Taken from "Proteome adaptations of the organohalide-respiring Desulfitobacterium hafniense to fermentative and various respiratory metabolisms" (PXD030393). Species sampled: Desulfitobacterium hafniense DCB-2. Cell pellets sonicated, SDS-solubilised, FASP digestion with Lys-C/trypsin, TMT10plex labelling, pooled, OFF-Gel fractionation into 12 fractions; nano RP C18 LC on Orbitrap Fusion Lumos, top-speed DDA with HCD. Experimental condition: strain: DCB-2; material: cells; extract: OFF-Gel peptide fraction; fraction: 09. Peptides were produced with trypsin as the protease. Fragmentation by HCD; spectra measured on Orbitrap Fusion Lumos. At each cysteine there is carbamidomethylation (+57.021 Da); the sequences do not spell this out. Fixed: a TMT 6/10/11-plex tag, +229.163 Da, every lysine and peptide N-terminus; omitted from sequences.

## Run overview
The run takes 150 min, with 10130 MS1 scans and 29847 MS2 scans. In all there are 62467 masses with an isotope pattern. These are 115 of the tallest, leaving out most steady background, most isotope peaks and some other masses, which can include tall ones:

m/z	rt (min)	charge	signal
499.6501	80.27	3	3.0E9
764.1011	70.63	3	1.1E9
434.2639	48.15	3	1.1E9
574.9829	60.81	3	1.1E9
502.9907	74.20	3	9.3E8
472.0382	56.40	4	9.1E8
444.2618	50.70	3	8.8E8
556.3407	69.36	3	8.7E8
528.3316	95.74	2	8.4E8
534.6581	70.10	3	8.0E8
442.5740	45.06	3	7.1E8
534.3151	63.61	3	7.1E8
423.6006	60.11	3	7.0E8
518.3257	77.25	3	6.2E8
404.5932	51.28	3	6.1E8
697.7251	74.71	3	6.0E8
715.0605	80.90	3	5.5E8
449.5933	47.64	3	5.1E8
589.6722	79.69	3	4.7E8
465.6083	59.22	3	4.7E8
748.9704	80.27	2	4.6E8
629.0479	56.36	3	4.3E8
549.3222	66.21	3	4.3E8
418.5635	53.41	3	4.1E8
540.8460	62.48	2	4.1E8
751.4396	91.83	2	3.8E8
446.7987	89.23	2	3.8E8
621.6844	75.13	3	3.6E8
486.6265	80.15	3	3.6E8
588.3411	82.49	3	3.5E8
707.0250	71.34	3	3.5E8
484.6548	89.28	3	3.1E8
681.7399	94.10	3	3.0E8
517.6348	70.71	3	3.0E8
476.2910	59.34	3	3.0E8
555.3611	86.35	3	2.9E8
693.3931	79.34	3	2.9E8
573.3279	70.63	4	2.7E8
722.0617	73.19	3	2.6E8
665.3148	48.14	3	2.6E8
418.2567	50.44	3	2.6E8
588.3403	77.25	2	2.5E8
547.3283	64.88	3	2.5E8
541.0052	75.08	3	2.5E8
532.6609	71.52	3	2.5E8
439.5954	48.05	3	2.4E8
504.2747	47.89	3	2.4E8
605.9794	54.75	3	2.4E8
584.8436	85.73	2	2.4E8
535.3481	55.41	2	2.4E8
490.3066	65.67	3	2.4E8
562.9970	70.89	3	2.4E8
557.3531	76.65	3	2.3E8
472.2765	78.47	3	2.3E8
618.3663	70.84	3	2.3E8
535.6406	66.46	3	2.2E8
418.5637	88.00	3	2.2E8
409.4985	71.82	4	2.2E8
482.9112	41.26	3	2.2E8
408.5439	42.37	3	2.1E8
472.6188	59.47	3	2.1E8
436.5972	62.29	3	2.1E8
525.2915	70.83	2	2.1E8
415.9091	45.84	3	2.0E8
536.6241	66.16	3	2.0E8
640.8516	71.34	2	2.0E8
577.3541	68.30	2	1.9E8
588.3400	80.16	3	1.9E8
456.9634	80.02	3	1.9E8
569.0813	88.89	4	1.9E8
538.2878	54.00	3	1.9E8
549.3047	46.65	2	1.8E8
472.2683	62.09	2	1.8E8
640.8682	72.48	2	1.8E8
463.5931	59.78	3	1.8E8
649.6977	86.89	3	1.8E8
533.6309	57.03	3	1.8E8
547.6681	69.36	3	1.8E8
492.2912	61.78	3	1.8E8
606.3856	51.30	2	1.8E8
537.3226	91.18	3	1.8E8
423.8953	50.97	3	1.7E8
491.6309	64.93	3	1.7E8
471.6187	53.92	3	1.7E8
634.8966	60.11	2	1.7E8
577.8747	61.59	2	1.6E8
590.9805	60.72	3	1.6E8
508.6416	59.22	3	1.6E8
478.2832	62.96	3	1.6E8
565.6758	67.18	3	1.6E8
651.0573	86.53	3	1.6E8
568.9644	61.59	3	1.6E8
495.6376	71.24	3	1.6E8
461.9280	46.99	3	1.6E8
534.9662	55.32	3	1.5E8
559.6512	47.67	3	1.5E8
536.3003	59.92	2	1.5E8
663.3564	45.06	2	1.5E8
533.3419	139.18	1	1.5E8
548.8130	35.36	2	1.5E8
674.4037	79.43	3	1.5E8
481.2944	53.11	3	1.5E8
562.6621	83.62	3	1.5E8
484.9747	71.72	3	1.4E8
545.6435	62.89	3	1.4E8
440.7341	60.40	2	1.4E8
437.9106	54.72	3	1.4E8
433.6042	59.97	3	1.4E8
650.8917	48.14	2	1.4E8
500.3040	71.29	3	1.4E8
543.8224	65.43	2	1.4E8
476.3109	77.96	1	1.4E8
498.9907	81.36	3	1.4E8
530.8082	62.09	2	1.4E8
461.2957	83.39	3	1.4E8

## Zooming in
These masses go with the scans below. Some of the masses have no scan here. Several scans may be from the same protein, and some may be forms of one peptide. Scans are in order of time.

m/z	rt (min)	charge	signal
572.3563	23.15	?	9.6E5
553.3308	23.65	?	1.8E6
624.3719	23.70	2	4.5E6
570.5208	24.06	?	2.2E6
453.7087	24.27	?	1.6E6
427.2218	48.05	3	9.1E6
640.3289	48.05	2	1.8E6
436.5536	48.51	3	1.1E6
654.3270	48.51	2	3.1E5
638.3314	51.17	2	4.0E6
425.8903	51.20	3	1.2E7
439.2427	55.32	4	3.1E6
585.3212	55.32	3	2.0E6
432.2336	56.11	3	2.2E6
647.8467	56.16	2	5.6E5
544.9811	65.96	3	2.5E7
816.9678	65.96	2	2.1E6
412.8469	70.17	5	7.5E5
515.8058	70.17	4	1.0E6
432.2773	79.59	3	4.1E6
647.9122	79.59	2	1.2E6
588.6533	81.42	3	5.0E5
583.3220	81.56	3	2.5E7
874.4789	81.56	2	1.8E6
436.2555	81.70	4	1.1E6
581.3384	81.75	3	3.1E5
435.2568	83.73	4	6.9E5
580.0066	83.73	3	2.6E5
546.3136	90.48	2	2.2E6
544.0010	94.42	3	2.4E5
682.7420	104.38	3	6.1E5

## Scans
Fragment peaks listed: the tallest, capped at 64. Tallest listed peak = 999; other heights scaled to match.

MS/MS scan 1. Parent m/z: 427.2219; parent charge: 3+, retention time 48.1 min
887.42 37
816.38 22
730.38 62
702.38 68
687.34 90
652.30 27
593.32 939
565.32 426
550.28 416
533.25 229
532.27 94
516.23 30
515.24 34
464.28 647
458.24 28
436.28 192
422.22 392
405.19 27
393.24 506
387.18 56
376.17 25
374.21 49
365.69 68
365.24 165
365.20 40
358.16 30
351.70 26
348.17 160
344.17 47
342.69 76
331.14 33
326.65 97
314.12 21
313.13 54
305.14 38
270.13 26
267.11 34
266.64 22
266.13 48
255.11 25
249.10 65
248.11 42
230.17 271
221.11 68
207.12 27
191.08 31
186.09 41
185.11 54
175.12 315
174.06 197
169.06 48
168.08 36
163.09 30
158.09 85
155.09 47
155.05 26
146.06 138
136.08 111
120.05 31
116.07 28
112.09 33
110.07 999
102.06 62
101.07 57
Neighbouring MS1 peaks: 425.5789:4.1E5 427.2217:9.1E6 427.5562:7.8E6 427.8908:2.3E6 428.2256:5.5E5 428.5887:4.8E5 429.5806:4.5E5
ID: YAEHQGW[Trp->Kynurenin]R
Conf.: highly likely
From: Peptide chain release factor 1 (prfA, B8FZ76)
Marked peaks: y1 at 175.12 | y2 at 365.20 | y3 at 422.22 | y4 at 550.28 | y5 at 687.34 | y5++ at 344.17 | y6 at 816.38 | y7 at 887.42 | b1 at 393.24 | b2 at 464.28 | b3 at 593.32 | b4 at 730.38 | b4++ at 365.69 | b6++ at 458.24 | y1-NH3 at 158.09 | y2-NH3 at 348.17 | y3-NH3 at 405.19 | y4-H2O at 532.27 | y4-NH3 at 533.25 | a1 at 365.24 | a2 at 436.28 | a3 at 565.32 | a4 at 702.38 | int. QG at 186.09 | int. GW[Trp->Kynurenin] at 248.11 | int. EH-H2O at 249.10 | int. HQ at 266.13 | int. EH at 267.11 | int. QGW[Trp->Kynurenin] at 376.17 | immonium Q at 101.07 | immonium E at 102.06 | immonium H at 110.07 | immonium R-NH3 at 112.09 | immonium Y at 136.08 | tag ion at 230.17

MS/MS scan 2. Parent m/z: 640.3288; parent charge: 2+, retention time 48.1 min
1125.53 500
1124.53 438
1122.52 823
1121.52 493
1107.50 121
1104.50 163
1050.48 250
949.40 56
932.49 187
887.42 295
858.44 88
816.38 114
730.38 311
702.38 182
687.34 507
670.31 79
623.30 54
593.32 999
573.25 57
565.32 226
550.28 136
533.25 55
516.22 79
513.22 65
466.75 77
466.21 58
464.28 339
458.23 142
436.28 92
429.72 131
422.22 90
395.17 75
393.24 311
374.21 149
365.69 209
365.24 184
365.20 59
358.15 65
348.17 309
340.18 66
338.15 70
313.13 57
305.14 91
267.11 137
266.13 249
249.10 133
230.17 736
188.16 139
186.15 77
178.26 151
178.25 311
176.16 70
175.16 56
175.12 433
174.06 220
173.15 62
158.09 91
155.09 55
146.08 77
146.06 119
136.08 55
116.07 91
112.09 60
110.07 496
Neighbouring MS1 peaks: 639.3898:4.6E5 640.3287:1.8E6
Same neutral mass as scan 1, in a different charge state and at about the same time. The peaks in common include scan 1's b6++, y1, y2, y3, y4, y5, y6 and y7.
ID: YAEHQGW[Trp->Kynurenin]R
Conf.: highly likely
From: Peptide chain release factor 1 (prfA, B8FZ76)
Marked peaks: y1 at 175.12 | y2 at 365.20 | y3 at 422.22 | y4 at 550.28 | y5 at 687.34 | y6 at 816.38 | y7 at 887.42 | b1 at 393.24 | b2 at 464.28 | b3 at 593.32 | b4 at 730.38 | b4++ at 365.69 | b5 at 858.44 | b5++ at 429.72 | b6++ at 458.23 | y1-NH3 at 158.09 | y2-NH3 at 348.17 | y4-NH3 at 533.25 | y5-NH3 at 670.31 | a1 at 365.24 | a2 at 436.28 | a3 at 565.32 | a4 at 702.38 | int. EH-H2O at 249.10 | int. HQ at 266.13 | int. EH at 267.11 | int. AEH at 338.15 | int. EHQ at 395.17 | int. AEHQ at 466.21 | int. HQGW[Trp->Kynurenin] at 513.22 | immonium H at 110.07 | immonium R-NH3 at 112.09 | immonium Y at 136.08 | tag ion at 230.17

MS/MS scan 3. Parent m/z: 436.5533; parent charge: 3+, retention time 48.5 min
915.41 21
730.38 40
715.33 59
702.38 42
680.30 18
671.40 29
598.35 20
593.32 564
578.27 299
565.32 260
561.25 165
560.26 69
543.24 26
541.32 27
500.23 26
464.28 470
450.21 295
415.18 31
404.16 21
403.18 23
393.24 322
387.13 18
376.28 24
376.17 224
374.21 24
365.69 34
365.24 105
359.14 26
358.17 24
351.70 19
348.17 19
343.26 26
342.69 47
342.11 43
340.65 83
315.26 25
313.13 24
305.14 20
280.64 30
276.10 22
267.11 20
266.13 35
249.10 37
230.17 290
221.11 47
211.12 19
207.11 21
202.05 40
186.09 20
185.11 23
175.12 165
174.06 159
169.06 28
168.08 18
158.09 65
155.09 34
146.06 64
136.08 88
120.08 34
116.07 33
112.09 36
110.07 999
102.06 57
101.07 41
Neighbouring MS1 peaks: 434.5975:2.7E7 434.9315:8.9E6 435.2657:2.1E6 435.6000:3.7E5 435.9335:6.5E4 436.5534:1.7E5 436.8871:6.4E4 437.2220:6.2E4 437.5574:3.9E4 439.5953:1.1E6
Compared with scan 1, the neutral mass is about 27.99 Da heavier. Recurring here: scan 1's b1, b2, b3, b4, b4++ and y1. Moved by the same mass, divided by the ion's charge: that scan's y3 to 450.21, y4 to 578.27, y5 to 715.33, y5++ to 358.17, y7 to 915.41.
ID: YAEHQGW[Dioxidation]R
Conf.: highly likely
From: Peptide chain release factor 1 (prfA, B8FZ76)
Marked peaks: y1 at 175.12 | y3 at 450.21 | y4 at 578.27 | y5 at 715.33 | y5++ at 358.17 | y7 at 915.41 | b1 at 393.24 | b2 at 464.28 | b3 at 593.32 | b4 at 730.38 | b4++ at 365.69 | y1-NH3 at 158.09 | y2-NH3 at 376.17 | y4-H2O at 560.26 | y4-NH3 at 561.25 | a1 at 365.24 | a3 at 565.32 | a4 at 702.38 | int. QG at 186.09 | int. EH-H2O at 249.10 | int. HQ at 266.13 | int. EH at 267.11 | int. GW[Dioxidation] at 276.10 | int. QGW[Dioxidation] at 404.16 | immonium Q at 101.07 | immonium E at 102.06 | immonium H at 110.07 | immonium R-NH3 at 112.09 | immonium Y at 136.08 | tag ion at 230.17

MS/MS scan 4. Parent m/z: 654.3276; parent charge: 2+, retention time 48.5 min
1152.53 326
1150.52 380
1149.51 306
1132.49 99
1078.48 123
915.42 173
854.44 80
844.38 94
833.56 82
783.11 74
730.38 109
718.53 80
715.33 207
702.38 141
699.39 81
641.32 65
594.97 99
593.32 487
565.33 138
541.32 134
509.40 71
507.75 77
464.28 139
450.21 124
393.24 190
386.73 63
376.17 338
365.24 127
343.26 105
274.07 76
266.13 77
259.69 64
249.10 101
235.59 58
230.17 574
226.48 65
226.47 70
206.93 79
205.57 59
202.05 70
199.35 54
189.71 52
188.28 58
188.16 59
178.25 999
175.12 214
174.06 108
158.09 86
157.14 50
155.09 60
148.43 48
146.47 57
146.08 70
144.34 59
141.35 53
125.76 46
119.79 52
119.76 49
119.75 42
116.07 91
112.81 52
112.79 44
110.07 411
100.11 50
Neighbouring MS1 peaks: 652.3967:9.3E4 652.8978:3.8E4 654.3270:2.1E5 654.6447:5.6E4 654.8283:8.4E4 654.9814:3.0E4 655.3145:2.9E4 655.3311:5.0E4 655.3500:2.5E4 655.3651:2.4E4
Same neutral mass as scan 3, at another charge and at about the same time. Recurring here: scan 3's b1, b2, b3, b4, y1, y3, y5 and y7.
ID: YAEHQGW[Dioxidation]R
Conf.: highly likely
From: Peptide chain release factor 1 (prfA, B8FZ76)
Marked peaks: y1 at 175.12 | y3 at 450.21 | y5 at 715.33 | y6 at 844.38 | y7 at 915.42 | b1 at 393.24 | b2 at 464.28 | b3 at 593.32 | b4 at 730.38 | y1-NH3 at 158.09 | y2-NH3 at 376.17 | a1 at 365.24 | a3 at 565.33 | a4 at 702.38 | immonium H at 110.07 | tag ion at 230.17

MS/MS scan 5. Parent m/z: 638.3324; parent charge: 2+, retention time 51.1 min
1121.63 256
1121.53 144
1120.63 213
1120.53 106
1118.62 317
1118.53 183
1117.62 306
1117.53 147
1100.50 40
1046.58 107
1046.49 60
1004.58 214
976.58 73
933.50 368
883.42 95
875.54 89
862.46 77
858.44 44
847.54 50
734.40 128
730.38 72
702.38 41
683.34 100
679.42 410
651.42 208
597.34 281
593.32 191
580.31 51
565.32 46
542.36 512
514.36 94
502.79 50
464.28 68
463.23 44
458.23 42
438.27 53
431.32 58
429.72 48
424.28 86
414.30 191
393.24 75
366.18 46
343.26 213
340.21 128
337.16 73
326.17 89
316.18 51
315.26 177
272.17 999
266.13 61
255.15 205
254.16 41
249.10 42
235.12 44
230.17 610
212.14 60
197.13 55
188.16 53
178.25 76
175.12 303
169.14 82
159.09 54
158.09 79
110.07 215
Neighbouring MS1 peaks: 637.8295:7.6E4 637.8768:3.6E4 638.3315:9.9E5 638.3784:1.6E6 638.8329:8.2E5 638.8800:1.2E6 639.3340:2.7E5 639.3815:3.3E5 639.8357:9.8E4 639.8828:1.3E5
Relative to scan 2, the neutral mass is about 3.99 Da lighter. The peaks in common include scan 2's b1, b2, b3, b4, b5, b5++, b6++ and y1. Moved by the same mass: that scan's y5 to 683.34, y7 to 883.42.
ID: YAEHQGWR
Conf.: almost certain
From: Peptide chain release factor 1 (prfA, B8FZ76)
Marked peaks: y1 at 175.12 | y5 at 683.34 | y7 at 883.42 | b1 at 393.24 | b2 at 464.28 | b3 at 593.32 | b4 at 730.38 | b5 at 858.44 | b5++ at 429.72 | b6++ at 458.23 | y1-NH3 at 158.09 | a3 at 565.32 | a4 at 702.38 | immonium H at 110.07 | immonium W at 159.09 | tag ion at 230.17
Looks chimeric with: IAQHPVEPR (2+, m/z 638.38): y2 at 272.17 | b2 at 414.30 | b3 at 542.36 | y5 at 597.34 | b4 at 679.42 | y6 at 734.40 | y7 at 862.46 | b6 at 875.54 | y8 at 933.50 | b7 at 1004.58

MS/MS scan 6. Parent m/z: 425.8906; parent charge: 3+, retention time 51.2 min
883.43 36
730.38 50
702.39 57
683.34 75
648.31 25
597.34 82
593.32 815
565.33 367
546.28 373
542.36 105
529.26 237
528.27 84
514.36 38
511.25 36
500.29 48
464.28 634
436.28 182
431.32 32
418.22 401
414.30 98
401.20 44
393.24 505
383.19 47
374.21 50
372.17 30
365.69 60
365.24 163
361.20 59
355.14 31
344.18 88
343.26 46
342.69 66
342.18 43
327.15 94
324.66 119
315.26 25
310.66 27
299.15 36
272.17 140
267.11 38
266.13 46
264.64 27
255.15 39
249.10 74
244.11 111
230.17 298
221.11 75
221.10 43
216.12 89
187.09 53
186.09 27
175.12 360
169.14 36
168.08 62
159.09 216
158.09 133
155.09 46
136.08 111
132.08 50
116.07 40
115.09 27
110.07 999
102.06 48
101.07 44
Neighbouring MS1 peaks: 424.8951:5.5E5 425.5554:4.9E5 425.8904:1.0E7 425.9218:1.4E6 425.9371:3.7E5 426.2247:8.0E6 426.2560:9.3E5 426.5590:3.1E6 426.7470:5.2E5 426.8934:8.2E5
Same neutral mass as scan 5, at another charge and at about the same time. Recurring here: scan 5's b1, b2, b3, b4, y1, y5 and y7.
ID: YAEHQGWR
Conf.: almost certain
From: Peptide chain release factor 1 (prfA, B8FZ76)
Marked peaks: y1 at 175.12 | y2 at 361.20 | y3 at 418.22 | y4 at 546.28 | y5 at 683.34 | y5++ at 342.18 | y7 at 883.43 | b1 at 393.24 | b2 at 464.28 | b3 at 593.32 | b4 at 730.38 | b4++ at 365.69 | y1-NH3 at 158.09 | y2-NH3 at 344.18 | y3-NH3 at 401.20 | y4-H2O at 528.27 | y4-NH3 at 529.26 | a1 at 365.24 | a2 at 436.28 | a3 at 565.33 | a4 at 702.39 | int. QG at 186.09 | int. GW-CO at 216.12 | int. GW at 244.11 | int. EH-H2O at 249.10 | int. HQ at 266.13 | int. EH at 267.11 | int. QGW at 372.17 | immonium Q at 101.07 | immonium E at 102.06 | immonium H at 110.07 | immonium Y at 136.08 | immonium W at 159.09 | tag ion at 230.17

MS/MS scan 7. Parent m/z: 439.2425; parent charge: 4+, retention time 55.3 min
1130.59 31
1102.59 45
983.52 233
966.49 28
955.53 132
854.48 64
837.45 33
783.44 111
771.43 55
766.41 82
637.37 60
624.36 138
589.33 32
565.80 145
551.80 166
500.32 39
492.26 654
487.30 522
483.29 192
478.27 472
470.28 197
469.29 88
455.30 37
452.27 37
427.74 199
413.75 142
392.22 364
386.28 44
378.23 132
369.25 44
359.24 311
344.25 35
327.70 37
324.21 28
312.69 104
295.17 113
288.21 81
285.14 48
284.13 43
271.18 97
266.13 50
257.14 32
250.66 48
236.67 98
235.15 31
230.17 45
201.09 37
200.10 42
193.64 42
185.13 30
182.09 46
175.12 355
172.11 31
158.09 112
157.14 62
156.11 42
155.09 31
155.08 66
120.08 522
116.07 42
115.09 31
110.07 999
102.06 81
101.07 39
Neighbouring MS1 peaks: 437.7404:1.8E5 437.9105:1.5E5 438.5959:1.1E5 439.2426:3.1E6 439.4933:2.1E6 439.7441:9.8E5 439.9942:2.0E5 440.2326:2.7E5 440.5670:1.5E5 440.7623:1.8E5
ID: RNPGEAEFHQALR
Conf.: almost certain
From: Glutamate dehydrogenase (Dhaf_4852, B8G0B1)
Marked peaks: y1 at 175.12 | y2 at 288.21 | y3 at 359.24 | y4 at 487.30 | y5 at 624.36 | y5++ at 312.69 | y6 at 771.43 | b1 at 386.28 | b1++ at 193.64 | b2 at 500.32 | b2++ at 250.66 | b4++ at 327.70 | b5 at 783.44 | b5++ at 392.22 | b6 at 854.48 | b6++ at 427.74 | b7 at 983.52 | b7++ at 492.26 | b8 at 1130.59 | b8++ at 565.80 | y1-NH3 at 158.09 | y2-NH3 at 271.18 | y4-H2O at 469.29 | y4-NH3 at 470.28 | b2-NH3 at 483.29 | b4-NH3 at 637.37 | b5-NH3 at 766.41 | b6-NH3 at 837.45 | b7-NH3 at 966.49 | a7 at 955.53 | a8 at 1102.59 | int. PG at 155.08 | int. AL-CO at 157.14 | int. QA-CO at 172.11 | int. AL at 185.13 | int. QA at 200.10 | int. EA at 201.09 | int. FH-CO at 257.14 | int. HQ at 266.13 | int. PGE at 284.13 | int. FH at 285.14 | immonium Q at 101.07 | immonium E at 102.06 | immonium H at 110.07 | immonium F at 120.08 | tag ion at 230.17

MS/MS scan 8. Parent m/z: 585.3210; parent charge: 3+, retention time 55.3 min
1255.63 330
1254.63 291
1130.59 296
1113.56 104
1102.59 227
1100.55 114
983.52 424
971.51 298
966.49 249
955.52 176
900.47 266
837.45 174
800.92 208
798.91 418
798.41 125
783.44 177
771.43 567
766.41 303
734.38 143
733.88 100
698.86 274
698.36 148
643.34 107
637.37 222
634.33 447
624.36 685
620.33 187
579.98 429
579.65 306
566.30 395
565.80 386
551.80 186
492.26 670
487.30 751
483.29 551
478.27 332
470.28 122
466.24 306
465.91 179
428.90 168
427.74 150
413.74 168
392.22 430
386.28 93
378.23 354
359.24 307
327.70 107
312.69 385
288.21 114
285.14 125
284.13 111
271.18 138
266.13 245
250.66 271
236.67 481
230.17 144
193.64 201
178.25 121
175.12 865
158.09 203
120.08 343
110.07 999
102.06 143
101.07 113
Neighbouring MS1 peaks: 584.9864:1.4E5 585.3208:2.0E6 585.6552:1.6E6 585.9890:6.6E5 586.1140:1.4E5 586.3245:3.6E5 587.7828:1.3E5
The same neutral mass as scan 7, in a different charge state and at about the same time. Shared peaks include that scan's b8++, y1, y2, y3, y4, y5, y5++ and y6.
ID: RNPGEAEFHQALR
Conf.: almost certain
From: Glutamate dehydrogenase (Dhaf_4852, B8G0B1)
Marked peaks: y1 at 175.12 | y2 at 288.21 | y3 at 359.24 | y4 at 487.30 | y5 at 624.36 | y5++ at 312.69 | y6 at 771.43 | y7 at 900.47 | y8 at 971.51 | y9 at 1100.55 | y11 at 1254.63 | b1 at 386.28 | b1++ at 193.64 | b2++ at 250.66 | b4++ at 327.70 | b5 at 783.44 | b5++ at 392.22 | b6++ at 427.74 | b7 at 983.52 | b7++ at 492.26 | b8 at 1130.59 | b8++ at 565.80 | b9++ at 634.33 | b10++ at 698.36 | b11++ at 733.88 | y1-NH3 at 158.09 | y2-NH3 at 271.18 | y4-NH3 at 470.28 | b2-NH3 at 483.29 | b4-NH3 at 637.37 | b5-NH3 at 766.41 | b6-NH3 at 837.45 | b7-NH3 at 966.49 | b8-NH3 at 1113.56 | a7 at 955.52 | a8 at 1102.59 | precursor-NH3+++ at 579.65 | int. HQ at 266.13 | int. PGE at 284.13 | int. FH at 285.14 | immonium Q at 101.07 | immonium E at 102.06 | immonium H at 110.07 | immonium F at 120.08 | tag ion at 230.17 | b8++ isotope at 566.30 | precursor-NH3+++ isotope at 579.98 | b11++ isotope at 734.38 | y11 isotope at 1255.63

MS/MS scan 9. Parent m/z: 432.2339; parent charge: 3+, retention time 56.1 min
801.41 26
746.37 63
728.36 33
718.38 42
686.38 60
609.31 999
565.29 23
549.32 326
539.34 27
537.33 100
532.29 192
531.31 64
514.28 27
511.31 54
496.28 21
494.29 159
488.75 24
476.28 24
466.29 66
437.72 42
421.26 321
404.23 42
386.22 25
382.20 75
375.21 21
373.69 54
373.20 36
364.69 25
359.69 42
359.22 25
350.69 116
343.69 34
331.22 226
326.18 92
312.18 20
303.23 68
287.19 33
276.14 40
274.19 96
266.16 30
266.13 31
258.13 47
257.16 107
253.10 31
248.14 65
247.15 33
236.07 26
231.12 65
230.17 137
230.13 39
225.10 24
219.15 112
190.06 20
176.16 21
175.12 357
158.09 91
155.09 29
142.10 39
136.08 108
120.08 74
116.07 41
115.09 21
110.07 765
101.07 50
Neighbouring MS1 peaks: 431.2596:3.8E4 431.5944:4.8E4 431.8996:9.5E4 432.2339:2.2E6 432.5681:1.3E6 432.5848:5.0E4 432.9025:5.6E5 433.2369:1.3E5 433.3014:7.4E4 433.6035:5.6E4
ID: TYDHQFVR
Conf.: almost certain
From: Major facilitator superfamily MFS_1 (Dhaf_3169, B8G1D9)
Marked peaks: y1 at 175.12 | y2 at 274.19 | y3 at 421.26 | y4 at 549.32 | y5 at 686.38 | y5++ at 343.69 | y6 at 801.41 | b1 at 331.22 | b2 at 494.29 | b3 at 609.31 | b4 at 746.37 | b4++ at 373.69 | b5++ at 437.72 | y1-NH3 at 158.09 | y2-NH3 at 257.16 | y3-NH3 at 404.23 | y4-H2O at 531.31 | y4-NH3 at 532.29 | b2-H2O at 476.28 | b4-H2O at 728.36 | b4-H2O++ at 364.69 | a1 at 303.23 | a2 at 466.29 | a4 at 718.38 | int. FV-CO at 219.15 | int. DH-CO at 225.10 | int. FV at 247.15 | int. QF-CO at 248.14 | int. DH at 253.10 | int. HQ at 266.13 | int. QF at 276.14 | int. QFV at 375.21 | immonium Q at 101.07 | immonium H at 110.07 | immonium F at 120.08 | immonium Y at 136.08 | tag ion at 230.17

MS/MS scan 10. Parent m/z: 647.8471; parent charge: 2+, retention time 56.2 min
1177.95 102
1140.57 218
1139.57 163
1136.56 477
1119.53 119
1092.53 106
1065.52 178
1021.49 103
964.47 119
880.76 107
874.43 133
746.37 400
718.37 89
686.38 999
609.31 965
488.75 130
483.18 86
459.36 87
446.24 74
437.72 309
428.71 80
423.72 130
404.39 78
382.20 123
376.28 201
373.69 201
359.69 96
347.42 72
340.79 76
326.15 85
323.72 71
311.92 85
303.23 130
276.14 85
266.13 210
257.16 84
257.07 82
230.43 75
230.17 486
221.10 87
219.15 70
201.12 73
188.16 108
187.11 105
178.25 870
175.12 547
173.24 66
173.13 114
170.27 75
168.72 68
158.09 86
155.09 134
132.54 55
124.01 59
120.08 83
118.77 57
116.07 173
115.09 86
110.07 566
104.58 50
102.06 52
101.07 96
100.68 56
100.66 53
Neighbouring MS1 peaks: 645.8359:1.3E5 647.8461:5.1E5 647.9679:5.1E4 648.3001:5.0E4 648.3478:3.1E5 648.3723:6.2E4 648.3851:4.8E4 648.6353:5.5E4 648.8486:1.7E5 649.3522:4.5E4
Same neutral mass as scan 9, at another charge and at about the same time. The peaks in common include that scan's b3, b4, b4++, b5++, y1 and y5.
ID: TYDHQFVR
Conf.: highly likely
From: Major facilitator superfamily MFS_1 (Dhaf_3169, B8G1D9)
Marked peaks: y1 at 175.12 | y5 at 686.38 | y7 at 964.47 | b3 at 609.31 | b4 at 746.37 | b4++ at 373.69 | b5 at 874.43 | b5++ at 437.72 | b6 at 1021.49 | y1-NH3 at 158.09 | y2-NH3 at 257.16 | b5-H2O++ at 428.71 | a1 at 303.23 | int. HQ at 266.13 | int. QF at 276.14 | immonium Q at 101.07 | immonium H at 110.07 | immonium F at 120.08 | tag ion at 230.17

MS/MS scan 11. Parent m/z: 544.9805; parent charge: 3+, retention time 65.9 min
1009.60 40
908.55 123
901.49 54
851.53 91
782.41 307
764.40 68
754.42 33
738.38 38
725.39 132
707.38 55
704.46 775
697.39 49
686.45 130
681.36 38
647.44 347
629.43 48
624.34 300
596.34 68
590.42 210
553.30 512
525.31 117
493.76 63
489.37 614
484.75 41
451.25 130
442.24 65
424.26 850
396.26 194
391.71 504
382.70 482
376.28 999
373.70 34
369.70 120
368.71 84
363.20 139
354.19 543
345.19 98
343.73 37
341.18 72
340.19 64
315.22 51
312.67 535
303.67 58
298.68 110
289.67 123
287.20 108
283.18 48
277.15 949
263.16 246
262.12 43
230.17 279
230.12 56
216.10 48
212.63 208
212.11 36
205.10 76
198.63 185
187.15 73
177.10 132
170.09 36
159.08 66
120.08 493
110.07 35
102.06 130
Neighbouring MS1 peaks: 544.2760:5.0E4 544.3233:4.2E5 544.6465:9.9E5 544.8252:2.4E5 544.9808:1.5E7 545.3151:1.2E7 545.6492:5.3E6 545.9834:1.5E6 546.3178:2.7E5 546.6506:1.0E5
ID: GHEATGFGGTLK
Conf.: almost certain
From: 4Fe-4S ferredoxin iron-sulfur binding domain protein (Dhaf_4103, B8FTM0)
Marked peaks: y1 at 376.28 | y2 at 489.37 | y3 at 590.42 | y4 at 647.44 | y5 at 704.46 | y6 at 851.53 | y7 at 908.55 | y8 at 1009.60 | b1 at 287.20 | b2 at 424.26 | b2++ at 212.63 | b3 at 553.30 | b3++ at 277.15 | b4 at 624.34 | b4++ at 312.67 | b5 at 725.39 | b5++ at 363.20 | b6 at 782.41 | b6++ at 391.71 | b8++ at 493.76 | y4-H2O at 629.43 | y4-H2O++ at 315.22 | y5-H2O at 686.45 | y5-H2O++ at 343.73 | y10-H2O++ at 596.34 | b4-H2O++ at 303.67 | b5-H2O at 707.38 | b5-H2O++ at 354.19 | b6-H2O at 764.40 | b6-H2O++ at 382.70 | b8-H2O++ at 484.75 | a2 at 396.26 | a3 at 525.31 | a5 at 697.39 | a6 at 754.42 | int. TG at 159.08 | int. GF-CO at 177.10 | int. GF at 205.10 | int. ATG-H2O at 212.11 | int. GGT at 216.10 | int. ATG at 230.12 | int. GFG at 262.12 | immonium E at 102.06 | immonium H at 110.07 | immonium F at 120.08 | tag ion at 230.17

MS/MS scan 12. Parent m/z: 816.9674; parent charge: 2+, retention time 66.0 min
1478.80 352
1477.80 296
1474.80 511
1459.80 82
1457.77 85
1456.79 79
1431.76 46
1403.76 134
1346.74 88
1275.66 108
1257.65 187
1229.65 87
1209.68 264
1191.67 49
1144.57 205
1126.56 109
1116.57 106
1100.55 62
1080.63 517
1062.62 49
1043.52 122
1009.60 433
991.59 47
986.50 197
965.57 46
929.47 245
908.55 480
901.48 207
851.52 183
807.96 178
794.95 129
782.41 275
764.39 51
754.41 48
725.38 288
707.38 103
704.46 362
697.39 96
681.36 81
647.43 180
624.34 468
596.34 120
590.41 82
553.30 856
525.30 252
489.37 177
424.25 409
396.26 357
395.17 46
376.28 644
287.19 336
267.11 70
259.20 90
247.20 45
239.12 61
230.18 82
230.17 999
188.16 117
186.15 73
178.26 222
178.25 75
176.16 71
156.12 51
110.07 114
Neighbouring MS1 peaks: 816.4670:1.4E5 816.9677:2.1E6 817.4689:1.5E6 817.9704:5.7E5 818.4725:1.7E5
The same neutral mass as scan 11, at another charge and at about the same time. Recurring here: scan 11's y1, y2, y3, y4, y5, y6, y7 and y8.
ID: GHEATGFGGTLK
Conf.: almost certain
From: 4Fe-4S ferredoxin iron-sulfur binding domain protein (Dhaf_4103, B8FTM0)
Marked peaks: y1 at 376.28 | y2 at 489.37 | y3 at 590.41 | y4 at 647.43 | y5 at 704.46 | y6 at 851.52 | y7 at 908.55 | y8 at 1009.60 | y9 at 1080.63 | y10 at 1209.68 | y11 at 1346.74 | b1 at 287.19 | b2 at 424.25 | b3 at 553.30 | b4 at 624.34 | b5 at 725.38 | b6 at 782.41 | b7 at 929.47 | b8 at 986.50 | b9 at 1043.52 | b10 at 1144.57 | b11 at 1257.65 | y8-H2O at 991.59 | y9-H2O at 1062.62 | y10-H2O at 1191.67 | y10-H2O++ at 596.34 | b5-H2O at 707.38 | b6-H2O at 764.39 | b10-H2O at 1126.56 | a1 at 259.20 | a2 at 396.26 | a3 at 525.30 | a5 at 697.39 | a6 at 754.41 | a7 at 901.48 | a10 at 1116.57 | a11 at 1229.65 | precursor-H2O++ at 807.96 | int. HE-CO at 239.12 | int. HE at 267.11 | immonium H at 110.07 | tag ion at 230.17

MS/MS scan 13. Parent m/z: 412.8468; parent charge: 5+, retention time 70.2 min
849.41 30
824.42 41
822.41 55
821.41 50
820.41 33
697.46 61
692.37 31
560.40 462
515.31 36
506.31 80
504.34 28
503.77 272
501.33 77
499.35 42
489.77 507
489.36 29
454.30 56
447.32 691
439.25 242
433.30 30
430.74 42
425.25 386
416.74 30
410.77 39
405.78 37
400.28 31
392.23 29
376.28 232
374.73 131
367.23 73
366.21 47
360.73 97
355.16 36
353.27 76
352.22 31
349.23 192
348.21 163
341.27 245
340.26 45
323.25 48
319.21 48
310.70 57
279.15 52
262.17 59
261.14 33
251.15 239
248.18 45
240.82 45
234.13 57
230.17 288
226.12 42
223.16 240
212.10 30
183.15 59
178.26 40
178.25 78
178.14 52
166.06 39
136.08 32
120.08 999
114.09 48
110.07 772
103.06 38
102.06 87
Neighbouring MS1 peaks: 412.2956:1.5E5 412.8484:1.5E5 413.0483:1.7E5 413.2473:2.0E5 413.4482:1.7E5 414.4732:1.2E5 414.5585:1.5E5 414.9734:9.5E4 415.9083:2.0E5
ID: HRPQEEFPLHIAK
Conf.: almost certain
From: Molybdopterin oxidoreductase (Dhaf_2348, B8FTE5)
Marked peaks: y1 at 376.28 | y2 at 447.32 | y3 at 560.40 | y4 at 697.46 | y4++ at 349.23 | y5++ at 405.78 | y6++ at 454.30 | b1 at 367.23 | b2++ at 262.17 | b3++ at 310.70 | b4++ at 374.73 | b5++ at 439.25 | b6++ at 503.77 | b2-NH3 at 506.31 | b4-NH3++ at 366.21 | b5-NH3++ at 430.74 | int. LH-CO at 223.16 | int. PQ at 226.12 | int. LH at 251.15 | int. PLH at 348.21 | int. PQE at 355.16 | immonium E at 102.06 | immonium H at 110.07 | immonium F at 120.08 | tag ion at 230.17

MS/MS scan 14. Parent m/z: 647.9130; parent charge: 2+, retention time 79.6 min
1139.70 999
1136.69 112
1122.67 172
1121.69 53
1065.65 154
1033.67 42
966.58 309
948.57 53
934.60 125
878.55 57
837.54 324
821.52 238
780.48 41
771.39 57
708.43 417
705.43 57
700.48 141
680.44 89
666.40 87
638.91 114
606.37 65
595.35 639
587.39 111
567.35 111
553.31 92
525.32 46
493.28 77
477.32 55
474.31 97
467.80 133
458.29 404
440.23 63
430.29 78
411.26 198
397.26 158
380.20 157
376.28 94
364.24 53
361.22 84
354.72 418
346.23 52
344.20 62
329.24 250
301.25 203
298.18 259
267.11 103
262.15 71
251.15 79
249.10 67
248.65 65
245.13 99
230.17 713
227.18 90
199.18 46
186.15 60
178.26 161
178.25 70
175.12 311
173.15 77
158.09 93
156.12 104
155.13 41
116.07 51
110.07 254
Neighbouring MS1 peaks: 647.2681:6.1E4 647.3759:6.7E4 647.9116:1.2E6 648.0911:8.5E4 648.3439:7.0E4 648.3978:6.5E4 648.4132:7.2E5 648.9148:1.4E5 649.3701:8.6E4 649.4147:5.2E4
ID: VEHLILVSR
Conf.: almost certain
From: N-acetylmuramoyl-L-alanine amidase (Dhaf_0822, B8FWZ9)
Marked peaks: y1 at 175.12 | y2 at 262.15 | y3 at 361.22 | y4 at 474.31 | y5 at 587.39 | y6 at 700.48 | y7 at 837.54 | y8 at 966.58 | b1 at 329.24 | b2 at 458.29 | b3 at 595.35 | b4 at 708.43 | b4++ at 354.72 | b5 at 821.52 | b5++ at 411.26 | b6 at 934.60 | b6++ at 467.80 | b7 at 1033.67 | y1-NH3 at 158.09 | y2-NH3 at 245.13 | y3-NH3 at 344.20 | y8-H2O at 948.57 | a1 at 301.25 | a2 at 430.29 | a3 at 567.35 | a4 at 680.44 | precursor-H2O++ at 638.91 | int. LI-CO at 199.18 | int. LI at 227.18 | int. EH-H2O at 249.10 | int. HL at 251.15 | int. EH at 267.11 | int. HLI at 364.24 | int. EHL at 380.20 | int. HLIL at 477.32 | int. EHLI at 493.28 | immonium H at 110.07 | tag ion at 230.17

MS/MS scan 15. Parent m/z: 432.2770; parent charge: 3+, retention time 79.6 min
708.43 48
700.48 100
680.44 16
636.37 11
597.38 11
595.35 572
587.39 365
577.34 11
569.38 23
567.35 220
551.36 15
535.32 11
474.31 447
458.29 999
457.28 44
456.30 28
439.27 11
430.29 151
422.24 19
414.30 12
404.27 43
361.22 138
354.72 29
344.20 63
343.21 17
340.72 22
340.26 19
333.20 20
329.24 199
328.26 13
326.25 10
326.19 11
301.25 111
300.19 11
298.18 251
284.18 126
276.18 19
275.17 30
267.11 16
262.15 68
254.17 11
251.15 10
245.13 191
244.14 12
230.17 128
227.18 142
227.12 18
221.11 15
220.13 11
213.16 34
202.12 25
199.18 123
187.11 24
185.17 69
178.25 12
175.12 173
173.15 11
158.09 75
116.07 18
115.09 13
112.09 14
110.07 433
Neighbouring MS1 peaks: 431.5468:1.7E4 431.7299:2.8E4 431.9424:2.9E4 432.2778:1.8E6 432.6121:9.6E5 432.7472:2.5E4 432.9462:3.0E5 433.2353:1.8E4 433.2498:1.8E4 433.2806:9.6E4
Same neutral mass as scan 14, at another charge and at about the same time. Shared peaks include that scan's b4, b4++, y1, y2, y3, y4, y5 and y6.
ID: VEHLILVSR
Conf.: almost certain
From: N-acetylmuramoyl-L-alanine amidase (Dhaf_0822, B8FWZ9)
Marked peaks: y1 at 175.12 | y2 at 262.15 | y3 at 361.22 | y4 at 474.31 | y5 at 587.39 | y6 at 700.48 | b1 at 329.24 | b2 at 458.29 | b3 at 595.35 | b3++ at 298.18 | b4 at 708.43 | b4++ at 354.72 | y1-NH3 at 158.09 | y2-H2O at 244.14 | y2-NH3 at 245.13 | y3-H2O at 343.21 | y3-NH3 at 344.20 | y4-H2O at 456.30 | y4-NH3 at 457.28 | y5-H2O at 569.38 | b3-H2O at 577.34 | a1 at 301.25 | a2 at 430.29 | a3 at 567.35 | a4 at 680.44 | int. LV-CO at 185.17 | int. VS at 187.11 | int. LI-CO at 199.18 | int. LV at 213.16 | int. LI at 227.18 | int. HL at 251.15 | int. EH at 267.11 | int. LVS at 300.19 | int. ILV at 326.25 | int. LIL at 340.26 | immonium H at 110.07 | immonium R-NH3 at 112.09 | tag ion at 230.17

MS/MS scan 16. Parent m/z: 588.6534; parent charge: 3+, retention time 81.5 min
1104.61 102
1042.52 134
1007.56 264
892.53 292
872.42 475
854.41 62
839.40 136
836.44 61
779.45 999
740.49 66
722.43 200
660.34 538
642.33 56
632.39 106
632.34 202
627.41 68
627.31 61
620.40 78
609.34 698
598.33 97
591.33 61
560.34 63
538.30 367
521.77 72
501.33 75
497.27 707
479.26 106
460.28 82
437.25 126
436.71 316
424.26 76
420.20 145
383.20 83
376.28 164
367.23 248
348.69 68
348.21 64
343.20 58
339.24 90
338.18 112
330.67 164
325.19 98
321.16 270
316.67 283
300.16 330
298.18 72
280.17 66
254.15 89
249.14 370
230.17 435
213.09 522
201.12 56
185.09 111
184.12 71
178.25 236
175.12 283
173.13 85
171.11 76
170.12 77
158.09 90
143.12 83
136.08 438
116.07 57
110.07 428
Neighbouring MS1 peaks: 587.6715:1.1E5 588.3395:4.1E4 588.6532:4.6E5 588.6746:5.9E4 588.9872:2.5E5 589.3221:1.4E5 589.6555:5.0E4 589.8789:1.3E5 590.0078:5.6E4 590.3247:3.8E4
ID: no peptide assigned

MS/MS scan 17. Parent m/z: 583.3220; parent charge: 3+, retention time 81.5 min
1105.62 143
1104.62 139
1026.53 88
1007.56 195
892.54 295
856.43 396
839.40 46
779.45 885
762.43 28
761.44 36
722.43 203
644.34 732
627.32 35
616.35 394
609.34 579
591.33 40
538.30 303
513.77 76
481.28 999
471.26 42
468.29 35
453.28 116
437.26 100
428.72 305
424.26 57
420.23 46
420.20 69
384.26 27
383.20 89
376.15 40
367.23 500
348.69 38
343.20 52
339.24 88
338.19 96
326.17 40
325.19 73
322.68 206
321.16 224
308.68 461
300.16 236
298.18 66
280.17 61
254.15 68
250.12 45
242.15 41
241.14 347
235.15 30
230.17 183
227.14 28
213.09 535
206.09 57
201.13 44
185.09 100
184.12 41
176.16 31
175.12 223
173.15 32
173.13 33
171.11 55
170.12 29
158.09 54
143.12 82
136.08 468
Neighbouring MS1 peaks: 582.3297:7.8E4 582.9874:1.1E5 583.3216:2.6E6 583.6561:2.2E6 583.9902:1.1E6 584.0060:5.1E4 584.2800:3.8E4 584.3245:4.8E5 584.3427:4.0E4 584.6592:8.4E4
ID: HNYPDIGLATVYR
Conf.: almost certain
From: Ferric uptake regulator, Fur family (Dhaf_2982, B8FYT2)
Marked peaks: y1 at 175.12 | y2 at 338.19 | y3 at 437.26 | y4 at 538.30 | y5 at 609.34 | y6 at 722.43 | y7 at 779.45 | y8 at 892.54 | y9 at 1007.56 | y10 at 1104.62 | b1 at 367.23 | b1++ at 184.12 | b2 at 481.28 | b2++ at 241.14 | b3 at 644.34 | b3++ at 322.68 | b5 at 856.43 | b5++ at 428.72 | b7 at 1026.53 | b7++ at 513.77 | y1-NH3 at 158.09 | y2-NH3 at 321.16 | y3-NH3 at 420.23 | y5-H2O at 591.33 | y7-H2O at 761.44 | y7-NH3 at 762.43 | b3-NH3 at 627.32 | b5-NH3 at 839.40 | b5-NH3++ at 420.20 | a1 at 339.24 | a2 at 453.28 | a3 at 616.35 | int. IG-CO at 143.12 | int. IG at 171.11 | int. TV-CO at 173.13 | int. PD-CO at 185.09 | int. TV at 201.13 | int. PD at 213.09 | int. GLA at 242.15 | int. PDI at 326.17 | int. GLAT at 343.20 | int. YPD at 376.15 | int. PDIG at 383.20 | immonium Y at 136.08 | tag ion at 230.17 | y10 isotope at 1105.62

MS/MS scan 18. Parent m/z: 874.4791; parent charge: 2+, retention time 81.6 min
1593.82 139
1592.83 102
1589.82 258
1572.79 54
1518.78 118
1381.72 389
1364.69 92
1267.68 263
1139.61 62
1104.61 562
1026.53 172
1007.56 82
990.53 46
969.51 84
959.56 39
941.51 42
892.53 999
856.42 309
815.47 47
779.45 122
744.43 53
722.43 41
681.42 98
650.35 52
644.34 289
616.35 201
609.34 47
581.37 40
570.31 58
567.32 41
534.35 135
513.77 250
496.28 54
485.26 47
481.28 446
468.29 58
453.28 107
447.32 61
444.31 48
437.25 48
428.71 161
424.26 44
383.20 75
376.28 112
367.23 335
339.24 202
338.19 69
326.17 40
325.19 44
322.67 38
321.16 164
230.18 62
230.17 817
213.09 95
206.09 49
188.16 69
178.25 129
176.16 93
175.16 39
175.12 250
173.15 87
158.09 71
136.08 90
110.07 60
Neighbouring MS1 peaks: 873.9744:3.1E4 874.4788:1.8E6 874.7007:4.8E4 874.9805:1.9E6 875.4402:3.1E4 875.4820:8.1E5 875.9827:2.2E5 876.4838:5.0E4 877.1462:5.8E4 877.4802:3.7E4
Same neutral mass as scan 17, at another charge and at about the same time. Shared peaks include that scan's y2, y3, y5, y6, y7, y8, y9 and y10.
ID: HNYPDIGLATVYR
Conf.: almost certain
From: Ferric uptake regulator, Fur family (Dhaf_2982, B8FYT2)
Marked peaks: y1 at 175.12 | y2 at 338.19 | y3 at 437.25 | y5 at 609.34 | y6 at 722.43 | y7 at 779.45 | y8 at 892.53 | y9 at 1007.56 | y10 at 1104.61 | y11 at 1267.68 | y12 at 1381.72 | b1 at 367.23 | b2 at 481.28 | b3 at 644.34 | b5 at 856.42 | b6 at 969.51 | b6++ at 485.26 | b7 at 1026.53 | b7++ at 513.77 | b8 at 1139.61 | b8++ at 570.31 | y1-NH3 at 158.09 | y2-NH3 at 321.16 | y9-NH3 at 990.53 | y12-NH3 at 1364.69 | a1 at 339.24 | a2 at 453.28 | a3 at 616.35 | a6 at 941.51 | int. PD at 213.09 | int. PDI at 326.17 | int. PDIG at 383.20 | int. PDIGL at 496.28 | int. PDIGLA at 567.32 | immonium H at 110.07 | immonium Y at 136.08 | tag ion at 230.17

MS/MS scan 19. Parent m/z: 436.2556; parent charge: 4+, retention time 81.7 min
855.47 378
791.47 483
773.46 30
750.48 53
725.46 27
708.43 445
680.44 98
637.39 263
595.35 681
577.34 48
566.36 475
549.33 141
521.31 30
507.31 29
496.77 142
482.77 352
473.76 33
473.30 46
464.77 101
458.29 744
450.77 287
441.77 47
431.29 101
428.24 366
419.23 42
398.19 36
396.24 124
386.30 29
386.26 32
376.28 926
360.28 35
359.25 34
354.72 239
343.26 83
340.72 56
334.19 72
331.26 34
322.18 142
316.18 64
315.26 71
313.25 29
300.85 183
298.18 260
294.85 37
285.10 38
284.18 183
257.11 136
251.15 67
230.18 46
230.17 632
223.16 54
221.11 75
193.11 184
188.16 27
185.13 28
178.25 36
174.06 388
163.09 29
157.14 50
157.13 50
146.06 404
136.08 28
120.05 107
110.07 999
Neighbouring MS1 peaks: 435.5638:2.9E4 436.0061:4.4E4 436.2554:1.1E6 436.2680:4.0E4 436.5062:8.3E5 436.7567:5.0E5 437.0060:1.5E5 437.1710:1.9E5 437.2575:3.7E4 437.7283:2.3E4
ID: IDHLM[Oxidation]HLAW[Trp->Kynurenin]K
Conf.: highly likely
From: NADH-quinone oxidoreductase subunit H (nuoH, Q24UB9)
Marked peaks: y1 at 376.28 | y2 at 566.36 | y3 at 637.39 | y4 at 750.48 | b1 at 343.26 | b2 at 458.29 | b3 at 595.35 | b3++ at 298.18 | b4 at 708.43 | b4++ at 354.72 | b5 at 855.47 | b5++ at 428.24 | b6++ at 496.77 | y1-NH3 at 359.25 | y2-NH3 at 549.33 | b3-H2O at 577.34 | b5-CH4SO at 791.47 | b5-H2O++ at 419.23 | a1 at 315.26 | a4 at 680.44 | int. LA-CO at 157.14 | int. LA at 185.13 | int. HL-CO at 223.16 | int. HL at 251.15 | int. M[Oxidation]H-CO at 257.11 | int. M[Oxidation]H at 285.10 | int. HLM[Oxidation] at 398.19 | immonium H at 110.07 | tag ion at 230.17

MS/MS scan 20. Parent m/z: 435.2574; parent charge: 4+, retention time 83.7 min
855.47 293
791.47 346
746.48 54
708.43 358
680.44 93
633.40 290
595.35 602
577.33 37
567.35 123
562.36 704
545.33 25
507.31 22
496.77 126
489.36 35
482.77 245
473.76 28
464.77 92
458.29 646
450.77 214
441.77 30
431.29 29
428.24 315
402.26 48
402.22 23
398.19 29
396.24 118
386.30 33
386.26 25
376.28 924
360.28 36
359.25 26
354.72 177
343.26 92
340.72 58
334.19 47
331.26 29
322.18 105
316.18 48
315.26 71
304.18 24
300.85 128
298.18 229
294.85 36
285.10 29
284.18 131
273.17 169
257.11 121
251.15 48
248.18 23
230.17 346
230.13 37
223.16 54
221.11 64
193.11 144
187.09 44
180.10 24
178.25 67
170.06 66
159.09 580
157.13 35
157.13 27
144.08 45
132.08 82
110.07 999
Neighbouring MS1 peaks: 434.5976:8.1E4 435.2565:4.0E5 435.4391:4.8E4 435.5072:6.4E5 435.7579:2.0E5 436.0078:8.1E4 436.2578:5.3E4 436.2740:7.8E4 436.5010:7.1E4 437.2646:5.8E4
Relative to scan 19, this peptide measures about 3.99 Da lighter. Recurring here: scan 19's b3, b3++, b4, b4++, b5, b5++, b6++ and y1. Moved by the same mass: that scan's y2 to 562.36, y3 to 633.40, y4 to 746.48.
ID: IDHLM[Oxidation]HLAWK
Conf.: almost certain
From: NADH-quinone oxidoreductase subunit H (nuoH, Q24UB9)
Marked peaks: y1 at 376.28 | y2 at 562.36 | y3 at 633.40 | y4 at 746.48 | b1 at 343.26 | b2 at 458.29 | b3 at 595.35 | b3++ at 298.18 | b4 at 708.43 | b4++ at 354.72 | b5 at 855.47 | b5++ at 428.24 | b6++ at 496.77 | y1-NH3 at 359.25 | y2-NH3 at 545.33 | y2-NH3++ at 273.17 | b3-H2O at 577.33 | b5-CH4SO at 791.47 | a1 at 315.26 | a3 at 567.35 | a4 at 680.44 | int. HL-CO at 223.16 | int. HL at 251.15 | int. M[Oxidation]H-CO at 257.11 | int. M[Oxidation]H at 285.10 | int. HLM[Oxidation] at 398.19 | immonium H at 110.07 | immonium W at 159.09 | tag ion at 230.17

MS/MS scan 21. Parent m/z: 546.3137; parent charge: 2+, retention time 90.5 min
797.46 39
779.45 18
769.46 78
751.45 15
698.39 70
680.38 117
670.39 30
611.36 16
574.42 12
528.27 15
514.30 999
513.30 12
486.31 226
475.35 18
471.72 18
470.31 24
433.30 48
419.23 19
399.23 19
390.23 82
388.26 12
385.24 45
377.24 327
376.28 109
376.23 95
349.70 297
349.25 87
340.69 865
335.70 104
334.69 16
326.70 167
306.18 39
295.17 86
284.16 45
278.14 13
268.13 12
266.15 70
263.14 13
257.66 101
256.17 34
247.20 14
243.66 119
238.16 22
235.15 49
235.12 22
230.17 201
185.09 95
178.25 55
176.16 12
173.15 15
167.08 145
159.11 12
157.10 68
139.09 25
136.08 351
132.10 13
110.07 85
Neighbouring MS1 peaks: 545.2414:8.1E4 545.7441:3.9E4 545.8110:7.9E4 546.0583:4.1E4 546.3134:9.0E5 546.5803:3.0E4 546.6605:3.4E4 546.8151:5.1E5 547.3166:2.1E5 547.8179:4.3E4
ID: FHPSVYL
Conf.: almost certain
From: Glutamate dehydrogenase (Dhaf_4852, B8G0B1)
Marked peaks: y1 at 132.10 | y2 at 295.17 | b1 at 377.24 | b2 at 514.30 | b3 at 611.36 | b4 at 698.39 | b4++ at 349.70 | b5 at 797.46 | b5++ at 399.23 | b4-H2O at 680.38 | b4-H2O++ at 340.69 | b5-H2O at 779.45 | b5-H2O++ at 390.23 | a1 at 349.25 | a2 at 486.31 | a4 at 670.39 | a5 at 769.46 | int. PS-CO at 157.10 | int. PS-H2O at 167.08 | int. PS at 185.09 | int. HP at 235.12 | int. VY-CO at 235.15 | int. VY at 263.14 | int. PSV-H2O at 266.15 | int. PSV at 284.16 | immonium H at 110.07 | immonium Y at 136.08 | tag ion at 230.17

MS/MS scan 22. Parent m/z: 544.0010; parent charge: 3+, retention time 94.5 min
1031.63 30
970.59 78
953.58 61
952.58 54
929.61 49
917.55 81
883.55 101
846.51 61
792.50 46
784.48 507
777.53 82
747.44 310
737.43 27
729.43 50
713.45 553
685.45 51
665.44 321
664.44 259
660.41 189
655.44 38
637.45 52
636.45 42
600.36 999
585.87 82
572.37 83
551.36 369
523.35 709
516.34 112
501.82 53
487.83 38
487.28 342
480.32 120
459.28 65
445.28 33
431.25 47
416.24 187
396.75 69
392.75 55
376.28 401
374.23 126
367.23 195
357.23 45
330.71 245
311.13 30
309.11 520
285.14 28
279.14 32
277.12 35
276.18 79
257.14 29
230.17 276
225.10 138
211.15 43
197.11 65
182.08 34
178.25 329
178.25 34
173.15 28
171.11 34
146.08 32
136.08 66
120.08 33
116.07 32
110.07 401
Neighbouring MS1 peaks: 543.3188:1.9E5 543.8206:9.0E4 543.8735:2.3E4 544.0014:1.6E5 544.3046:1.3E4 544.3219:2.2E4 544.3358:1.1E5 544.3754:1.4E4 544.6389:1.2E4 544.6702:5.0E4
ID: ADALIAVSHFK
Conf.: almost certain
From: 4Fe-4S ferredoxin iron-sulfur binding domain protein (Dhaf_4103, B8FTM0)
Marked peaks: y1 at 376.28 | y2 at 523.35 | y3 at 660.41 | y3++ at 330.71 | y4 at 747.44 | y4++ at 374.23 | y5 at 846.51 | y6 at 917.55 | y6++ at 459.28 | y8++ at 572.37 | b2 at 416.24 | b3 at 487.28 | b4 at 600.36 | b5 at 713.45 | b6 at 784.48 | b7 at 883.55 | b8 at 970.59 | y4-H2O at 729.43 | b8-H2O at 952.58 | a5 at 685.45 | int. AV at 171.11 | int. SH-CO at 197.11 | int. SH at 225.10 | int. HF-CO at 257.14 | int. HF at 285.14 | immonium H at 110.07 | immonium F at 120.08 | tag ion at 230.17 | b8-H2O isotope at 953.58

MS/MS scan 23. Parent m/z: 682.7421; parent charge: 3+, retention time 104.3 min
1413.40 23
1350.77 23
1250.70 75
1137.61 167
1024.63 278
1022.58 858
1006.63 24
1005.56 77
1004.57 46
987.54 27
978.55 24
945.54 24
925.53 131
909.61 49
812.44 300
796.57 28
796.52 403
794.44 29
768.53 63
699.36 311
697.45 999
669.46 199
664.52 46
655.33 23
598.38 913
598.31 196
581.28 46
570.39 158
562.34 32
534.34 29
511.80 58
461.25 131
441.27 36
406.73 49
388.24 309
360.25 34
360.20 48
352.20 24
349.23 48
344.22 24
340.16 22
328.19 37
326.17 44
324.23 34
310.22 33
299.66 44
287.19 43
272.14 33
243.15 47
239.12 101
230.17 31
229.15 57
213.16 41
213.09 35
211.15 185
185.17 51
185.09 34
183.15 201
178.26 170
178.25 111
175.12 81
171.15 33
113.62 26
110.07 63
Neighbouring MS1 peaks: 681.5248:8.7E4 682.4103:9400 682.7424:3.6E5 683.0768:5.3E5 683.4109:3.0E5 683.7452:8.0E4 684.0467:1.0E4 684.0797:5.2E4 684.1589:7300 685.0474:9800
ID: GTPLVVIDPLLTHTANR
Conf.: almost certain
From: Molybdopterin oxidoreductase (Dhaf_2348, B8FTE5)
Marked peaks: y1 at 175.12 | y3 at 360.20 | y4 at 461.25 | y5 at 598.31 | y5++ at 299.66 | y6 at 699.36 | y7 at 812.44 | y7++ at 406.73 | y8 at 925.53 | y9 at 1022.58 | y9++ at 511.80 | y10 at 1137.61 | y11 at 1250.70 | b1 at 287.19 | b2 at 388.24 | b4 at 598.38 | b5 at 697.45 | b6 at 796.52 | b7 at 909.61 | b8 at 1024.63 | y2-NH3 at 272.14 | y5-NH3 at 581.28 | y7-H2O at 794.44 | y9-H2O at 1004.57 | y9-NH3 at 1005.56 | b8-H2O at 1006.63 | a2 at 360.25 | a4 at 570.39 | a5 at 669.46 | a6 at 768.53 | int. PL-CO at 183.15 | int. DP-CO at 185.09 | int. LV-CO at 185.17 | int. PL at 211.15 | int. DP at 213.09 | int. LV at 213.16 | int. TH at 239.12 | int. PLV at 310.22 | int. PLL at 324.23 | int. IDP at 326.17 | int. VID at 328.19 | int. THT at 340.16 | int. LTH at 352.20 | int. PLLTH at 562.34 | immonium H at 110.07 | tag ion at 230.17

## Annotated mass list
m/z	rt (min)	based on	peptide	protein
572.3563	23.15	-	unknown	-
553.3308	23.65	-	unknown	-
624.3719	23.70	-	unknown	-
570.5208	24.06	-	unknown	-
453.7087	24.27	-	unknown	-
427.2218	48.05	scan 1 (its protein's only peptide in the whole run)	YAEHQGW[Trp->Kynurenin]R	prfA (rests on one peptide)
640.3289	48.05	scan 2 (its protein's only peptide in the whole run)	YAEHQGW[Trp->Kynurenin]R	prfA (rests on one peptide)
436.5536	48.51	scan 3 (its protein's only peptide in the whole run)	YAEHQGW[Dioxidation]R	prfA (rests on one peptide)
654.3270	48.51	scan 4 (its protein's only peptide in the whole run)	YAEHQGW[Dioxidation]R	prfA (rests on one peptide)
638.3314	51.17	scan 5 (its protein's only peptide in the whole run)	YAEHQGWR	prfA (rests on one peptide)
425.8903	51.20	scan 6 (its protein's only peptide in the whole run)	YAEHQGWR	prfA (rests on one peptide)
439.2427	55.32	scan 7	RNPGEAEFHQALR	Glutamate dehydrogenase (B8G0B1)
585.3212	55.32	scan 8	RNPGEAEFHQALR	Glutamate dehydrogenase (B8G0B1)
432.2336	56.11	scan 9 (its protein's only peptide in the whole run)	TYDHQFVR	Major facilitator superfamily MFS_1 (B8G1D9) (rests on one peptide)
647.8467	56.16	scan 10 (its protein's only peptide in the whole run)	TYDHQFVR	Major facilitator superfamily MFS_1 (B8G1D9) (rests on one peptide)
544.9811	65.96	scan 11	GHEATGFGGTLK	4Fe-4S ferredoxin iron-sulfur binding domain protein (B8FTM0)
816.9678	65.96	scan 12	GHEATGFGGTLK	4Fe-4S ferredoxin iron-sulfur binding domain protein (B8FTM0)
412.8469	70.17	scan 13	HRPQEEFPLHIAK	Molybdopterin oxidoreductase (B8FTE5)
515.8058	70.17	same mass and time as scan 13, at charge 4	HRPQEEFPLHIAK	Molybdopterin oxidoreductase (B8FTE5)
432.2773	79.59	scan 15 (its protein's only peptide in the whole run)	VEHLILVSR	N-acetylmuramoyl-L-alanine amidase (B8FWZ9) (rests on one peptide)
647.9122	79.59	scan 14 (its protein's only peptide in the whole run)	VEHLILVSR	N-acetylmuramoyl-L-alanine amidase (B8FWZ9) (rests on one peptide)
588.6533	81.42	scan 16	unknown	-
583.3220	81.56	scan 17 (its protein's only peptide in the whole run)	HNYPDIGLATVYR	Ferric uptake regulator, Fur family (B8FYT2) (rests on one peptide)
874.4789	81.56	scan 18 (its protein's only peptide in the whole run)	HNYPDIGLATVYR	Ferric uptake regulator, Fur family (B8FYT2) (rests on one peptide)
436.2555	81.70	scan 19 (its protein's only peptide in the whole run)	IDHLM[Oxidation]HLAW[Trp->Kynurenin]K	nuoH (rests on one peptide)
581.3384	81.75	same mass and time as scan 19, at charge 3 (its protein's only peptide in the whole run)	IDHLM[Oxidation]HLAW[Trp->Kynurenin]K	nuoH (rests on one peptide)
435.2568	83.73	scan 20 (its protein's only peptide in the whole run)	IDHLM[Oxidation]HLAWK	nuoH (rests on one peptide)
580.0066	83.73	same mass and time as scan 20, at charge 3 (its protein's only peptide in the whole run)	IDHLM[Oxidation]HLAWK	nuoH (rests on one peptide)
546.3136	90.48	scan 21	FHPSVYL	Glutamate dehydrogenase (B8G0B1)
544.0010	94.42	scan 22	ADALIAVSHFK	4Fe-4S ferredoxin iron-sulfur binding domain protein (B8FTM0)
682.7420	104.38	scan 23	GTPLVVIDPLLTHTANR	Molybdopterin oxidoreductase (B8FTE5)

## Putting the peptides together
- Scans 7, 8 and 21: 2 peptides of Glutamate dehydrogenase (Dhaf_4852, B8G0B1). These scans cover residues 14-26 and 94-100 of its 444 residues.
- Scans 11, 12 and 22: 2 peptides of 4Fe-4S ferredoxin iron-sulfur binding domain protein (Dhaf_4103, B8FTM0). These scans cover residues 145-167 of its 367 residues.
- Scans 13 and 23: 2 peptides of Molybdopterin oxidoreductase (Dhaf_2348, B8FTE5). These scans cover residues 191-207 and 329-341 of its 663 residues.